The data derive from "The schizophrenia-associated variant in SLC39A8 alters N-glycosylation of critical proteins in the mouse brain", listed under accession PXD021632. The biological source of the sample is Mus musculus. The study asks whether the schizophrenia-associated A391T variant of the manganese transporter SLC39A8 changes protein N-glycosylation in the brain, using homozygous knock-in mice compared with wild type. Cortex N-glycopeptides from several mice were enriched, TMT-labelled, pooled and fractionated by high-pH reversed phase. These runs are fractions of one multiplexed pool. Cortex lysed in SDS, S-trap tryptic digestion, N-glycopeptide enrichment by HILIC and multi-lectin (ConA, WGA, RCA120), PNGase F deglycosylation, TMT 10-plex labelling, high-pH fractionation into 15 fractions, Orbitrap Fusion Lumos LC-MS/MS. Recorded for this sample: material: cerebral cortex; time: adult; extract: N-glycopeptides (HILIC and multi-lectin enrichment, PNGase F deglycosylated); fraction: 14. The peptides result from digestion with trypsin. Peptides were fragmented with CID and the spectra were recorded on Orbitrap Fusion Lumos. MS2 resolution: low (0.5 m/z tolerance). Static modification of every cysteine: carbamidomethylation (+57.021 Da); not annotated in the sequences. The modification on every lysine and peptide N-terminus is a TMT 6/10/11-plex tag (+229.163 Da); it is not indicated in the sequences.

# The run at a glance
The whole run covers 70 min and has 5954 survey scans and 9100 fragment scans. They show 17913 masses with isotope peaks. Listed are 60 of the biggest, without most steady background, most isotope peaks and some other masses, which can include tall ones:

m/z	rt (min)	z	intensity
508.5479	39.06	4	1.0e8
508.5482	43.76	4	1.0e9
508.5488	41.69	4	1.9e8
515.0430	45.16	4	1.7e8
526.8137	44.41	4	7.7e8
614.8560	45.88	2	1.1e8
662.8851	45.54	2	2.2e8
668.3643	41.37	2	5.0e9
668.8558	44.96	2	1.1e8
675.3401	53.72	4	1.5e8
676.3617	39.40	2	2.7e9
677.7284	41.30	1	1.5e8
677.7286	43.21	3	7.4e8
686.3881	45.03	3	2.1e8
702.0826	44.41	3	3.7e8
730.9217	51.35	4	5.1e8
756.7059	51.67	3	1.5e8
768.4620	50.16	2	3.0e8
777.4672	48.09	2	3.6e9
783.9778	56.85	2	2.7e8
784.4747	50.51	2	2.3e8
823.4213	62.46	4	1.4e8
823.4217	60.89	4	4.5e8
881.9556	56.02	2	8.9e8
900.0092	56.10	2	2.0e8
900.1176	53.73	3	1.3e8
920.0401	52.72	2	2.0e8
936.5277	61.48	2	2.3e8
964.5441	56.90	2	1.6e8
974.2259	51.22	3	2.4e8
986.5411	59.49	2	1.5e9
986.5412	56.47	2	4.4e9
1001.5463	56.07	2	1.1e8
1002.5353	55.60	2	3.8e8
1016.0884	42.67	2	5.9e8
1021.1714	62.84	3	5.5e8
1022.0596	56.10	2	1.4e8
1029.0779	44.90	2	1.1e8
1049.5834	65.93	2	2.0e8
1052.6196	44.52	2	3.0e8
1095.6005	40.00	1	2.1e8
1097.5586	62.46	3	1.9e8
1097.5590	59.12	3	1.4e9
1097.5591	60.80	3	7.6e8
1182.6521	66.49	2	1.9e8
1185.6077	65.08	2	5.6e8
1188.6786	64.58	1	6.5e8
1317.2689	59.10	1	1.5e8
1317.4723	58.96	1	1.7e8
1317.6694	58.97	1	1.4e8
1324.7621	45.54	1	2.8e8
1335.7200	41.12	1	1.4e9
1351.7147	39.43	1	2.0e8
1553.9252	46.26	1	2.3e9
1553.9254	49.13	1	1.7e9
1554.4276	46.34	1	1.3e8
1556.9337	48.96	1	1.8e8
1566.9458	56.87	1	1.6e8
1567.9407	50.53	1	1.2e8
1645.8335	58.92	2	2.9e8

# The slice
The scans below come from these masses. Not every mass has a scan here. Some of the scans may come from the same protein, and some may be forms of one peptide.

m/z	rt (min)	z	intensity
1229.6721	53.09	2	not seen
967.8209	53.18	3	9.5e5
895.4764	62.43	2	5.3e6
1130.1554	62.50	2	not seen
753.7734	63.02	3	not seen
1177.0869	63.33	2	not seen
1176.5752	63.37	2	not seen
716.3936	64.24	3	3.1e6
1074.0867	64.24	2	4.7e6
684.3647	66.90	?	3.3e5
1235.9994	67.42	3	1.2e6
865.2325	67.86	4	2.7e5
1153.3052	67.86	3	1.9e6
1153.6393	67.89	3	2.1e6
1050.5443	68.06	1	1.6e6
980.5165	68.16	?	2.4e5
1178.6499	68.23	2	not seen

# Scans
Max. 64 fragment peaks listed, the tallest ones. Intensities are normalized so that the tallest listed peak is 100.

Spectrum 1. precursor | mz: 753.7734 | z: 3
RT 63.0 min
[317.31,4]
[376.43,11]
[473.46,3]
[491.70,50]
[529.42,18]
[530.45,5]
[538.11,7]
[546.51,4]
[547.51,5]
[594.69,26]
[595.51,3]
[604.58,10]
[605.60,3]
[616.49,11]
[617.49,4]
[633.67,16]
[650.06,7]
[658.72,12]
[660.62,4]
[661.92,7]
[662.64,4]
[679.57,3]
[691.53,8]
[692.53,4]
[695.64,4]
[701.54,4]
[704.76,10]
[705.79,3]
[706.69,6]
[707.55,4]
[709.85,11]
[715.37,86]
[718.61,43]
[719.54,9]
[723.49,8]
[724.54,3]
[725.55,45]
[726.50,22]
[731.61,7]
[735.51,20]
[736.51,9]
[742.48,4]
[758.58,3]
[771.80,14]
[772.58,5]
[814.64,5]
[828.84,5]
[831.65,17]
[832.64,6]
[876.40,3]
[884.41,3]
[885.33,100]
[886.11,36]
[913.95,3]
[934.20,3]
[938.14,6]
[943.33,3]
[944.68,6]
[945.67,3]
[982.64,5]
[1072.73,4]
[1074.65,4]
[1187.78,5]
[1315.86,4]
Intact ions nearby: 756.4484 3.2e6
Interpretation: FAVLAN(deam)NNLQILNIN(deam)K - 0.50; alternatively FAVLANN(deam)NLQILNIN(deam)K - 0.35; alternatively FAVLANNN(deam)LQILNIN(deam)K - 0.15
The fragments leave the site open.
Ion assignments (best match): 885.33 b14²⁺, 715.37 b11²⁺, 718.61 y4, 594.69 b9²⁺, 831.65 y5, 771.80 b12²⁺, 658.72 b10²⁺, 376.43 y1, 604.58 y3, 719.54 y4+i, 731.61 b5, 538.11 b8²⁺, 944.68 y6, 832.64 y5+i, 1187.78 b9, 814.64 y5-NH3, 547.51 b3, 701.54 y4-NH3, 660.62 b4, 1074.65 b8, 1315.86 b10, 1072.73 y7, 605.60 y3+i, 945.67 y6+i

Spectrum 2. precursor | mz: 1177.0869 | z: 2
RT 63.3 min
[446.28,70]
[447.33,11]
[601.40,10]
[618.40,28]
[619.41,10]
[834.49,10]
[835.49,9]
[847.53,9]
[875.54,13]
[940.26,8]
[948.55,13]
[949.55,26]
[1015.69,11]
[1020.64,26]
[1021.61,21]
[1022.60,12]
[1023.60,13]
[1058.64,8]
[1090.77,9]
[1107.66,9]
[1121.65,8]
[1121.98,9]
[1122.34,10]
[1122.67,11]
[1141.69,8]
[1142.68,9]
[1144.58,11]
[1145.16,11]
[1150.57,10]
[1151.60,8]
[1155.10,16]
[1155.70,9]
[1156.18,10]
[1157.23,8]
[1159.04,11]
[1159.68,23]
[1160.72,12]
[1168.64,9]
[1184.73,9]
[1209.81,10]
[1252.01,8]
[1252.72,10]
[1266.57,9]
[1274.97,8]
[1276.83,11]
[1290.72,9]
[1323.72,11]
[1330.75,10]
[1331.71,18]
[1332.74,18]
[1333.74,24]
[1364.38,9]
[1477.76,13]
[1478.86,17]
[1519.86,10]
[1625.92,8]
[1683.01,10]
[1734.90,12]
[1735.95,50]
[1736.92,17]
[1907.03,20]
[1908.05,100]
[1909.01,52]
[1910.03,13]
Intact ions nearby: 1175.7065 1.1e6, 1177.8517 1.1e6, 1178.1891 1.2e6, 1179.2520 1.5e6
Interpretation: TDPQGFFFYWTDQNK isolated at M+1 - 0.75; alternatively TDPQGFFFYWTDQN(deam)K - 0.05
Ion assignments (best match): 446.28 b2, 618.40 y3, 1020.64 y6, 1021.61 y6+i, 1907.03 y13, 1332.74 b9, 1477.76 y9, 875.54 b6, 1734.90 b12, 447.33 b2+i, 1330.75 y8, 601.40 y3-NH3, 834.49 y5, 619.41 y3+i, 847.53 a6, 1141.69 a8

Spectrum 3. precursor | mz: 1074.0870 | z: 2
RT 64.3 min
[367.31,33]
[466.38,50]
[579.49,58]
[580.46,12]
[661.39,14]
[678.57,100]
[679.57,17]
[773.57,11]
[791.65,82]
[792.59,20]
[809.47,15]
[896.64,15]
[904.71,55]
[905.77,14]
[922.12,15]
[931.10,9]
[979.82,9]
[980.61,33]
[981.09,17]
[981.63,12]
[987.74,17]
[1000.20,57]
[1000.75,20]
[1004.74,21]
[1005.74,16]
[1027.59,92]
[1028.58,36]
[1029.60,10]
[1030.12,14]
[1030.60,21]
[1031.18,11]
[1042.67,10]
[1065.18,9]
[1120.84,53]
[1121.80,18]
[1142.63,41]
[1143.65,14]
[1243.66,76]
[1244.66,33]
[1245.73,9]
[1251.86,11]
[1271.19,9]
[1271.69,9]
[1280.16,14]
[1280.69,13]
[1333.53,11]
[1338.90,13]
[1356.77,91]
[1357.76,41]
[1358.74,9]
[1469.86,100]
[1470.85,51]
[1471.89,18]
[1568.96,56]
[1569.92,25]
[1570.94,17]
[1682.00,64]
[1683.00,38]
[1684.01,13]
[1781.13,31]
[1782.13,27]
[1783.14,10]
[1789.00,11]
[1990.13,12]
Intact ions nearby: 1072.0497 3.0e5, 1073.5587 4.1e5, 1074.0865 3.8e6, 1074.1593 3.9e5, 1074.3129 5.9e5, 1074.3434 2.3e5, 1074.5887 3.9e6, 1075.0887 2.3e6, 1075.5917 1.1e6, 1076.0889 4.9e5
Interpretation: HVLVILTDMSSYAEALR - 0.99
Ion assignments: 678.57 b4, 1469.86 y13, 1027.59 y9, 1356.77 y12, 791.65 b5, 1243.66 y11, 1682.00 y15, 579.49 b3, 1568.96 y14, 904.71 b6, 1120.84 b8, 1470.85 y13+i, 466.38 b2, 1142.63 y10, 1357.76 y12+i, 1683.00 y15+i, 1028.58 y9+i, 367.31 b1, 1244.66 y11+i, 1781.13 y16, 1782.13 y16+i, 1569.92 y14+i, 792.59 b5+i, 1121.80 b8+i, 987.74 b7-H2O, 679.57 b4+i, 1005.74 b7, 896.64 y8, 809.47 y7, 905.77 b6+i, 1143.65 y10+i, 1338.90 b10, 580.46 b3+i, 773.57 b5-H2O, 1789.00 b14, 1251.86 b9, 1065.18 p-H2O²⁺

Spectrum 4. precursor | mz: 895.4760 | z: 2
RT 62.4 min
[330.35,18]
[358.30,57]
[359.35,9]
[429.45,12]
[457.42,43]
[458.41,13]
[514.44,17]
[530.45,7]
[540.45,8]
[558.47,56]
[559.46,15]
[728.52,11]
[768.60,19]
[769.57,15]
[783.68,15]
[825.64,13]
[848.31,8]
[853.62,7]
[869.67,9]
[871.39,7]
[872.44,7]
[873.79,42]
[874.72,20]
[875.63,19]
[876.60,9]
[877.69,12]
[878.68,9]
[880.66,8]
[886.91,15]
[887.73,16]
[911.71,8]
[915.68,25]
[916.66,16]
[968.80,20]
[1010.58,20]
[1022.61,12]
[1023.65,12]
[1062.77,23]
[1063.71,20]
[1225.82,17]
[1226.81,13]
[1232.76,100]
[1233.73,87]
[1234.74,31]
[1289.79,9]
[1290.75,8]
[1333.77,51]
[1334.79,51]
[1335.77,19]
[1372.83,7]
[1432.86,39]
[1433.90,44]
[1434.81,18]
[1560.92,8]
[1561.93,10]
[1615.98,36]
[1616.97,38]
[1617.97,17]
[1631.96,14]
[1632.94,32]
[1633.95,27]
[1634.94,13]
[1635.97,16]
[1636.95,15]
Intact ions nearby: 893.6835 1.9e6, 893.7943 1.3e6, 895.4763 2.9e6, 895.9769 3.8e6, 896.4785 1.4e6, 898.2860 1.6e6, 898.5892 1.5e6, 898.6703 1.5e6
Interpretation: QVTPLFFYFQN(deam)R - 0.80; alternatively QVTPLFFYFQ(deam)NR - 0.20
The fragments leave the site open.
Ion assignments (best match): 1232.76 y9, 1233.73 y9+i, 358.30 b1, 558.47 b3, 1334.79 y10+i, 1333.77 y10, 457.42 b2, 1432.86 y11, 1616.97 b11+i, 1615.98 b11, 915.68 b6, 1062.77 b7, 768.60 b5, 330.35 a1, 1225.82 b8, 916.66 b6+i, 886.91 p-H2O²⁺, 559.46 b3+i, 1226.81 b8+i, 458.41 b2+i, 1022.61 y7, 429.45 a2, 728.52 y5, 359.35 b1+i, 540.45 b3-H2O, 1372.83 b9, 530.45 a3

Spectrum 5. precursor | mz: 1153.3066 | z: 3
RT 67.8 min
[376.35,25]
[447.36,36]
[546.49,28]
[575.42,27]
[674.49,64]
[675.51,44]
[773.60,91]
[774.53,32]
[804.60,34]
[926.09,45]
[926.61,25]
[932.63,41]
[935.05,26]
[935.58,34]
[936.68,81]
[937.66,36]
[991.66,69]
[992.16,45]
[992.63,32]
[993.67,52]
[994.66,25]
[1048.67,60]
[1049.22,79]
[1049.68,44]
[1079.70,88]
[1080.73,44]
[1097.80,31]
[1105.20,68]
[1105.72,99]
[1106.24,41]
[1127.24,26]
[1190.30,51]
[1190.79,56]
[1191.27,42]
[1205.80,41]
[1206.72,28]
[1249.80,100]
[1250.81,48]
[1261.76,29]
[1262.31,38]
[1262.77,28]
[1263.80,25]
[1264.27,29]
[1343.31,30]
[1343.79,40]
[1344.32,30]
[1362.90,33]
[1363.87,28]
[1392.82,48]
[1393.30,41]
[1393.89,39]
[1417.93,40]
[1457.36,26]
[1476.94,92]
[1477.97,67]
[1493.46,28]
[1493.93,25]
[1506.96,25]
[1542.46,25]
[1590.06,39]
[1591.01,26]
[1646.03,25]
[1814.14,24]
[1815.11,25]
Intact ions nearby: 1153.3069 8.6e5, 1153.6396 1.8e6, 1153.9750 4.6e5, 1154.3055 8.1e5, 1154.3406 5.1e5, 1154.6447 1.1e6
Interpretation: MITVVYGPDLVNISHLNLVAFQEEVAK - 0.99
Ion assignments: 1249.80 y9, 1476.94 y11, 773.60 b5, 1079.70 y7, 936.68 b6, 991.66 b16²⁺, 1105.20 b18²⁺, 1477.97 y11+i, 674.49 b4, 1048.67 b17²⁺, 993.67 b7, 1190.30 b20²⁺, 1250.81 y9+i, 675.51 y4, 1080.73 y7+i, 932.63 y6, 1205.80 b9, 1417.93 b11, 1590.06 y12, 447.36 y2, 937.66 b6+i, 804.60 y5, 1362.90 y10, 774.53 b5+i, 1343.31 y22²⁺, 1261.76 y21²⁺, 546.49 y3, 1363.87 y10+i, 1206.72 b9+i, 575.42 b3, 1591.01 y12+i, 1127.24 y18²⁺, 935.05 b15²⁺, 376.35 y1, 994.66 b7+i, 1815.11 y14+i, 1814.14 y14

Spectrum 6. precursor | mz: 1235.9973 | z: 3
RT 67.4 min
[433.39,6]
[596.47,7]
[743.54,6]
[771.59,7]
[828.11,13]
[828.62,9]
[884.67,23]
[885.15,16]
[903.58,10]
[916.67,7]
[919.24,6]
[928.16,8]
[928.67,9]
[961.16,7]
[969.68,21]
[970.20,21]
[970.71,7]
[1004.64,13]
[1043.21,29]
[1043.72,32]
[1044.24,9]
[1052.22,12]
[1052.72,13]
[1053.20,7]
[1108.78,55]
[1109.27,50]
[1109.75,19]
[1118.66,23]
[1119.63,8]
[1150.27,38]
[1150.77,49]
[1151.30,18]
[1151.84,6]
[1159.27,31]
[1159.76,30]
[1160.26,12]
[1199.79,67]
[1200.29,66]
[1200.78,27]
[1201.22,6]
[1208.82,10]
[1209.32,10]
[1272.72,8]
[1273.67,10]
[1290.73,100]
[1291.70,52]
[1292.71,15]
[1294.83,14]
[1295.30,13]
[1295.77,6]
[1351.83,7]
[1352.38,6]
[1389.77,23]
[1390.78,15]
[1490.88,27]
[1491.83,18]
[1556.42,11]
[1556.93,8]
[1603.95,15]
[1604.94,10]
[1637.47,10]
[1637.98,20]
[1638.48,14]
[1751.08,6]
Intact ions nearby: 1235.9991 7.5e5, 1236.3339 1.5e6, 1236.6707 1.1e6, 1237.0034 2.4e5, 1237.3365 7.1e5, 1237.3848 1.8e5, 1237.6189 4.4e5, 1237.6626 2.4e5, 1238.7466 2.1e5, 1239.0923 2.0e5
Interpretation: TEVKPVATEQLLSTFLTVGN(deam)NTCFYGK - 0.80; alternatively TEVKPVATEQLLSTFLTVGNN(deam)TCFYGK - 0.20
The fragments leave the site open.
Ion assignments (best match): 1290.73 y9, 1199.79 b18-H2O²⁺, 1108.78 b16²⁺, 1291.70 y9+i, 1150.27 b17-H2O²⁺, 1159.27 b17²⁺, 1043.21 b15-H2O²⁺, 1490.88 y11, 884.67 b12²⁺, 1118.66 y7, 1389.77 y10, 969.68 b14-H2O²⁺, 1491.83 y11+i, 1603.95 y12, 1390.78 y10+i, 1294.83 b20²⁺, 828.11 b11²⁺, 1004.64 y6, 1052.22 b15²⁺, 1208.82 b18²⁺, 903.58 y5, 1604.94 y12+i, 1273.67 y9-NH3, 1637.47 b25²⁺, 1272.72 y9-H2O, 1119.63 y7+i, 928.16 b13²⁺, 961.16 y15-H2O²⁺, 596.47 y3, 1351.83 b21²⁺, 771.59 b10²⁺, 916.67 b4, 433.39 y2, 919.24 b13-H2O²⁺, 743.54 y4

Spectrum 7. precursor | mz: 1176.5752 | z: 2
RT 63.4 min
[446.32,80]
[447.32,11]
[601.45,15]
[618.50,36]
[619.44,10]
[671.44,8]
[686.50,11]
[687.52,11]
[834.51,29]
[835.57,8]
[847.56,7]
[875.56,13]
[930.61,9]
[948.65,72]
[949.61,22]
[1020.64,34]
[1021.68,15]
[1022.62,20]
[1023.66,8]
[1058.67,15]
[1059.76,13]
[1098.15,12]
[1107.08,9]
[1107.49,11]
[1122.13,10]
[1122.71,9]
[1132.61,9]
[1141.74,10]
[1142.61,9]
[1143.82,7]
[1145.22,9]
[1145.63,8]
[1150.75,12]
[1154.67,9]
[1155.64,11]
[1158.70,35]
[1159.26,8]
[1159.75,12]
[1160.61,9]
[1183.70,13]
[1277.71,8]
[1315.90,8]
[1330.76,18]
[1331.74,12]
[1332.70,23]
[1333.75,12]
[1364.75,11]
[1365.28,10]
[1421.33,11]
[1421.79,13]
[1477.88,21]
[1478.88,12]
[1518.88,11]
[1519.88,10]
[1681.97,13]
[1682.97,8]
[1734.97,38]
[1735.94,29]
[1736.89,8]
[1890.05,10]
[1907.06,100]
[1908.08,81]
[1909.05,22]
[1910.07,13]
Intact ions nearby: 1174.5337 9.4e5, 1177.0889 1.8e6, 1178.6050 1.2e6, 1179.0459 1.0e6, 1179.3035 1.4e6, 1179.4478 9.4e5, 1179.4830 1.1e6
Interpretation: TDPQGFFFYWTDQNK - 0.90
Ion assignments: 1907.06 y13, 1908.08 y13+i, 446.32 b2, 1734.97 b12, 618.50 y3, 1020.64 y6, 1735.94 b12+i, 834.51 y5, 1332.70 b9, 1477.88 y9, 1022.62 b7, 1330.76 y8, 601.45 y3-NH3, 1021.68 y6+i, 1681.97 y11, 875.56 b6, 1183.70 y7, 1478.88 y9+i, 1331.74 y8+i, 1333.75 b9+i, 1518.88 b10, 447.32 b2+i, 1519.88 b10+i, 1890.05 y13-NH3, 619.44 y3+i, 1682.97 y11+i, 1023.66 b7+i, 835.57 y5+i, 671.44 b4, 1315.90 b9-NH3, 847.56 a6

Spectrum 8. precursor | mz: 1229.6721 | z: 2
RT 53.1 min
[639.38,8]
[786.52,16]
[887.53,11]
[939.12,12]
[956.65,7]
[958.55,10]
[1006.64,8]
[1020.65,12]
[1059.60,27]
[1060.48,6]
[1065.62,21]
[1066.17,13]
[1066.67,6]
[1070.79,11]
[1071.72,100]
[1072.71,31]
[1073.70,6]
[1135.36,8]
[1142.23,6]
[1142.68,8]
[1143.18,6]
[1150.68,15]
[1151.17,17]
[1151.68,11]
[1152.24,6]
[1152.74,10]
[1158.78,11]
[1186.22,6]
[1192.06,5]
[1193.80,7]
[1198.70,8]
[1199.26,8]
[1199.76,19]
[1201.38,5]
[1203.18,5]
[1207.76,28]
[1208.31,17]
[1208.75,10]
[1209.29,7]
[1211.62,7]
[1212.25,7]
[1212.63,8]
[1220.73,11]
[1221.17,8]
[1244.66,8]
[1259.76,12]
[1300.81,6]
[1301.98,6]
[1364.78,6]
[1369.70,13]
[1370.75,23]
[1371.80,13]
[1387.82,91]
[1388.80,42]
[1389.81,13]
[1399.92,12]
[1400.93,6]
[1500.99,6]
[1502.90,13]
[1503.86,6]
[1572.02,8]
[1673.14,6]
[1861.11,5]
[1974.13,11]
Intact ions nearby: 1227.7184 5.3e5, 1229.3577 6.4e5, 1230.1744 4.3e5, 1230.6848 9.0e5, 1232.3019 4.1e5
Interpretation: VGVNKN(deam)QTVTATFGYPFR - 0.99
Ion assignments: 1071.72 b6, 1387.82 y12, 1388.80 y12+i, 1072.71 b6+i, 1059.60 y9, 1370.75 y12-NH3, 1065.62 y17²⁺, 1199.76 b7, 786.52 y6, 1371.80 y12-NH3+i, 1369.70 y12-H2O, 1502.90 y13, 1259.76 y11, 939.12 b14²⁺, 1020.65 b15²⁺, 1399.92 b9, 1158.78 y10, 1974.13 y15, 887.53 y7, 1220.73 p-H2O²⁺, 958.55 y8, 1142.68 b17²⁺, 639.38 y5, 1572.02 b11, 956.65 b5, 1500.99 b10, 1300.81 b8, 1060.48 y9+i, 1673.14 b12, 1503.86 y13+i, 1301.98 b8+i, 1400.93 b9+i

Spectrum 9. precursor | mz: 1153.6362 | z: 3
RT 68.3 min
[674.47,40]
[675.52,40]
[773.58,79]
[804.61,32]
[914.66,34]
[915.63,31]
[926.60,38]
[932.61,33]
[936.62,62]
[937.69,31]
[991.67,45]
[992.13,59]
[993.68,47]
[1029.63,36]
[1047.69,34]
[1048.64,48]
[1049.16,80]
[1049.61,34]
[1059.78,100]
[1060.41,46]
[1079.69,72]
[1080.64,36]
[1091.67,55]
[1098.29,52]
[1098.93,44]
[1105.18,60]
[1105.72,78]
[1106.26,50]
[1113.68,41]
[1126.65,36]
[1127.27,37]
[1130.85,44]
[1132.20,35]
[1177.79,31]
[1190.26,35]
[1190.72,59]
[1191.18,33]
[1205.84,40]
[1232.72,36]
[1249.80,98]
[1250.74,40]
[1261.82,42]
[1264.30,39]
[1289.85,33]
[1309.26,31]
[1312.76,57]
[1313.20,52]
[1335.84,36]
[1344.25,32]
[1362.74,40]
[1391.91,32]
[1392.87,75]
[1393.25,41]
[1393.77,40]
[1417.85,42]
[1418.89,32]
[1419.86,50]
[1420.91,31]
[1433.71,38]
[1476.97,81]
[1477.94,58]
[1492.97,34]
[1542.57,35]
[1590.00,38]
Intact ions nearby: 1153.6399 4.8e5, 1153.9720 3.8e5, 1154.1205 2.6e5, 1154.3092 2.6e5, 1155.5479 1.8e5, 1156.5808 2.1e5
Interpretation: MITVVYGPDLVNISHLNLVAFQEEVAK isolated at M+1 - 0.35; alternatively MITVVYGPDLVNISHLN(deam)LVAFQEEVAK - 0.20; alternatively MITVVYGPDLVN(deam)ISHLNLVAFQEEVAK - 0.20
Ion assignments (best match): 1249.80 y9, 1476.97 y11, 773.58 b5, 1079.69 y7, 936.62 b6, 1105.18 b18²⁺, 1477.94 y11+i, 1048.64 b17²⁺, 993.68 b7, 991.67 b16²⁺, 1261.82 y21²⁺, 1417.85 b11, 1362.74 y10, 674.47 b4, 1250.74 y9+i, 675.52 y4, 1590.00 y12, 1127.27 y18²⁺, 1080.64 y7+i, 1190.26 b20²⁺, 1492.97 y25²⁺, 932.61 y6, 1418.89 b11+i, 804.61 y5, 937.69 b6+i

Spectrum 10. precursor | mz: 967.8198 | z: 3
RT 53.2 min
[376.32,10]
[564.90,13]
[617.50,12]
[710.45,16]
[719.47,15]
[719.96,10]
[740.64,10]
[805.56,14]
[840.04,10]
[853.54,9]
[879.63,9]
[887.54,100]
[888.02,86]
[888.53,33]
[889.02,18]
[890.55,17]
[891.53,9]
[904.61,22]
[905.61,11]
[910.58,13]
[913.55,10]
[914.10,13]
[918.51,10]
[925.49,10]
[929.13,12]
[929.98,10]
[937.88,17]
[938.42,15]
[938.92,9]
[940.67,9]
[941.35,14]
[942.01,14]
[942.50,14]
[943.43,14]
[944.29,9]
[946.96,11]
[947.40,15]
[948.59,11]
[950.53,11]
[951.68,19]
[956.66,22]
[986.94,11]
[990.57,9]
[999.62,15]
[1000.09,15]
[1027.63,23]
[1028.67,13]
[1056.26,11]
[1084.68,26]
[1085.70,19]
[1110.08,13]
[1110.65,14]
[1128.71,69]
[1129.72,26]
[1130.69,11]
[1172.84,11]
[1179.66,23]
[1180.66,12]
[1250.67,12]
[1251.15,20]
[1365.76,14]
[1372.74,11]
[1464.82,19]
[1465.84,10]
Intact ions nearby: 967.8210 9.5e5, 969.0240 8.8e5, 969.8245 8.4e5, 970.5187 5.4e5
Interpretation: LNQASFHTPPN(deam)VSVCDVNWEK - 0.95
Ion assignments: 887.54 y13²⁺, 1128.71 b8, 1129.72 b8+i, 1027.63 b7, 1179.66 y7, 904.61 y5, 1464.82 y10, 890.55 b6, 710.45 b11-H2O²⁺, 719.47 b11²⁺, 999.62 b16²⁺ or a7, 942.01 b15²⁺, 805.56 y4, 1365.76 y9, 1110.65 b8-H2O, 1028.67 b7+i, 564.90 b8²⁺, 1180.66 y7+i, 905.61 y5+i, 1465.84 y10+i, 376.32 y1, 990.57 b16-H2O²⁺, 891.53 b6+i

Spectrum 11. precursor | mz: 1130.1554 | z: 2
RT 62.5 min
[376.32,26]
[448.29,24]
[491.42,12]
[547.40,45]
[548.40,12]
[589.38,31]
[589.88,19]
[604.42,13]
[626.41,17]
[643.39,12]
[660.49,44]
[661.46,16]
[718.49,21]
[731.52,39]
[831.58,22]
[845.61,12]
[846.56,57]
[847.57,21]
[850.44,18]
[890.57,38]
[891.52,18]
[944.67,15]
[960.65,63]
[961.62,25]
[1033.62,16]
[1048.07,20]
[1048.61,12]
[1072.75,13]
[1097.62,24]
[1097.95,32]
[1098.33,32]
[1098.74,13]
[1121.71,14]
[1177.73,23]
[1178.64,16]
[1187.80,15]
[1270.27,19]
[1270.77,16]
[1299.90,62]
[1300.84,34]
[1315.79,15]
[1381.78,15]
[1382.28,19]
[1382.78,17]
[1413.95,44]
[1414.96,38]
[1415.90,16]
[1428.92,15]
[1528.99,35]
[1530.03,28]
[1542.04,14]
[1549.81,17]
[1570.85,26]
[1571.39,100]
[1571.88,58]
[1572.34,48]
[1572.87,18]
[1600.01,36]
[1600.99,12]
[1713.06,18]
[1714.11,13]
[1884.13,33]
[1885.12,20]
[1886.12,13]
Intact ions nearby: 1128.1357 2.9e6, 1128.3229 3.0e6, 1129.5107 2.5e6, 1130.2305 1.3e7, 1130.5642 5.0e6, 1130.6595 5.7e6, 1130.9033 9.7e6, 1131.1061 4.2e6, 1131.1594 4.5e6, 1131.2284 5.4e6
Interpretation: FAVLANN(deam)NLQILNIN(deam)K - 0.75; alternatively FAVLAN(deam)NNLQILNIN(deam)K - 0.20
The fragments leave the site open.
Ion assignments (best match): 960.65 b7, 1299.90 y9, 547.40 b3, 660.49 b4, 731.52 b5, 1600.01 y12, 1528.99 y11, 1300.84 y9+i, 1884.13 b15, 1530.03 y11+i, 376.32 y1, 961.62 b7+i, 448.29 b2, 831.58 y5, 718.49 y4, 1885.12 b15+i, 1713.06 y13, 661.46 b4+i, 1428.92 b11, 1187.80 b9, 1315.79 b10, 944.67 y6, 1542.04 b12, 1072.75 y7, 604.42 y3, 1714.11 y13+i, 1600.99 y12+i, 548.40 b3+i, 491.42 y2, 845.61 b6

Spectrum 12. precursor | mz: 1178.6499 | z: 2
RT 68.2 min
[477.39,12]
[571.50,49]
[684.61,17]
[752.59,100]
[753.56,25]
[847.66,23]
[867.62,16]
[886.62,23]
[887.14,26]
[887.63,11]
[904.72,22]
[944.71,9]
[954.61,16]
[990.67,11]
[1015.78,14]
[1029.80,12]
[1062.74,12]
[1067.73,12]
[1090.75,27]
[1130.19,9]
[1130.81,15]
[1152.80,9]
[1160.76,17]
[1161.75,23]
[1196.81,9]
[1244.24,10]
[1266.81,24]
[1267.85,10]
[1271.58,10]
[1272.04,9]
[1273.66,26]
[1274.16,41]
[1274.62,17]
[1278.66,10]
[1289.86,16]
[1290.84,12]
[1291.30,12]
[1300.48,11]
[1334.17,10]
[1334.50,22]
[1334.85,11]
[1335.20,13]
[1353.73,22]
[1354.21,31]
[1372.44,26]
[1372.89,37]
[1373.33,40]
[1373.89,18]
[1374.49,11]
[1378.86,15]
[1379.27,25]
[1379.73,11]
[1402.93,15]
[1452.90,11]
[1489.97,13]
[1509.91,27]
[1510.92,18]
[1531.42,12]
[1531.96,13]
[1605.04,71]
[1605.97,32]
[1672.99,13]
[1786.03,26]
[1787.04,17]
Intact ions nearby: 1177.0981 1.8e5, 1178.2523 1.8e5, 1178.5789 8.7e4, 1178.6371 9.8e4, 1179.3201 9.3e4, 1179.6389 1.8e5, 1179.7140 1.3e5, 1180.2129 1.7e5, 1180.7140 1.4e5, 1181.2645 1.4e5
Interpretation: LLDLYGWAQLSDTYVTLR - 0.90
Ion assignments: 752.59 y6, 1605.04 b12, 571.50 b3, 1605.97 b12+i, 1090.75 b7, 1509.91 y13, 1786.03 y15, 753.56 y6+i, 1266.81 y11, 886.62 b6-H2O, 847.66 b5, 1161.75 b8, 904.72 b6, 1510.92 y13+i, 1787.04 y15+i, 684.61 b4, 954.61 y8, 1289.86 b9, 867.62 y7, 1402.93 b10, 1489.97 b11, 1672.99 y14, 1290.84 b9+i, 1062.74 a7, 1067.73 y9, 1452.90 y12, 1267.85 y11+i

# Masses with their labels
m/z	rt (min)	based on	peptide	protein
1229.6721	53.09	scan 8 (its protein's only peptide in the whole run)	VGVNKN(deam)QTVTATFGYPFR	Sypl1 (rests on one peptide)
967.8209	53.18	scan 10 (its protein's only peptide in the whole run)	LNQASFHTPPN(deam)VSVCDVNWEK	Sypl1 (rests on one peptide)
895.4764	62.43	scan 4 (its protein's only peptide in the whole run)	QVTPLFFYFQN(deam)R (site uncertain)	Anpep (rests on one peptide)
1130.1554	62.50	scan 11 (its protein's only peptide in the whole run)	FAVLANN(deam)NLQILNIN(deam)K (site uncertain)	Ncam2 (rests on one peptide)
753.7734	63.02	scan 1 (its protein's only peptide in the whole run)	FAVLAN(deam)NNLQILNIN(deam)K (site uncertain)	Ncam2 (rests on one peptide)
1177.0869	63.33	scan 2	TDPQGFFFYWTDQNK isolated at M+1 (uncertain)	Plcb1, if the peptide is right
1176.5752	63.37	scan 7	TDPQGFFFYWTDQNK	Plcb1
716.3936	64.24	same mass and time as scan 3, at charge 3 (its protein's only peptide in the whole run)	HVLVILTDMSSYAEALR	Atp6v1b2 (or a close relative) (rests on one peptide)
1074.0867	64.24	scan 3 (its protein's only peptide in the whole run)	HVLVILTDMSSYAEALR	Atp6v1b2 (or a close relative) (rests on one peptide)
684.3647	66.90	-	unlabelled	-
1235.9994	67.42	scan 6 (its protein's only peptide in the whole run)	TEVKPVATEQLLSTFLTVGN(deam)NTCFYGK (site uncertain)	Fam20b (rests on one peptide)
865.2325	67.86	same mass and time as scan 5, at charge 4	MITVVYGPDLVNISHLNLVAFQEEVAK	Plcb1
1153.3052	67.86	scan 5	MITVVYGPDLVNISHLNLVAFQEEVAK	Plcb1
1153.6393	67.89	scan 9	MITVVYGPDLVNISHLNLVAFQEEVAK isolated at M+1 (only a guess)	Plcb1, if the peptide is right
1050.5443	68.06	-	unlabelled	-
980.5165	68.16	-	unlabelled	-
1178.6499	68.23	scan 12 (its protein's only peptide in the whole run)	LLDLYGWAQLSDTYVTLR	Add2 (rests on one peptide)

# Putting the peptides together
- Scans 5 and 7: 2 peptides of 1-phosphatidylinositol 4,5-bisphosphate phosphodiesterase beta-1 (Plcb1, Q9Z1B3). These scans cover residues 45-59 and 102-128 of its 1216 residues. Scans 2 and 9 may belong here too.
- Scans 8 and 10: 2 peptides of Synaptophysin-like protein 1 (Sypl1, O09117). These scans cover residues 67-105 of its 261 residues.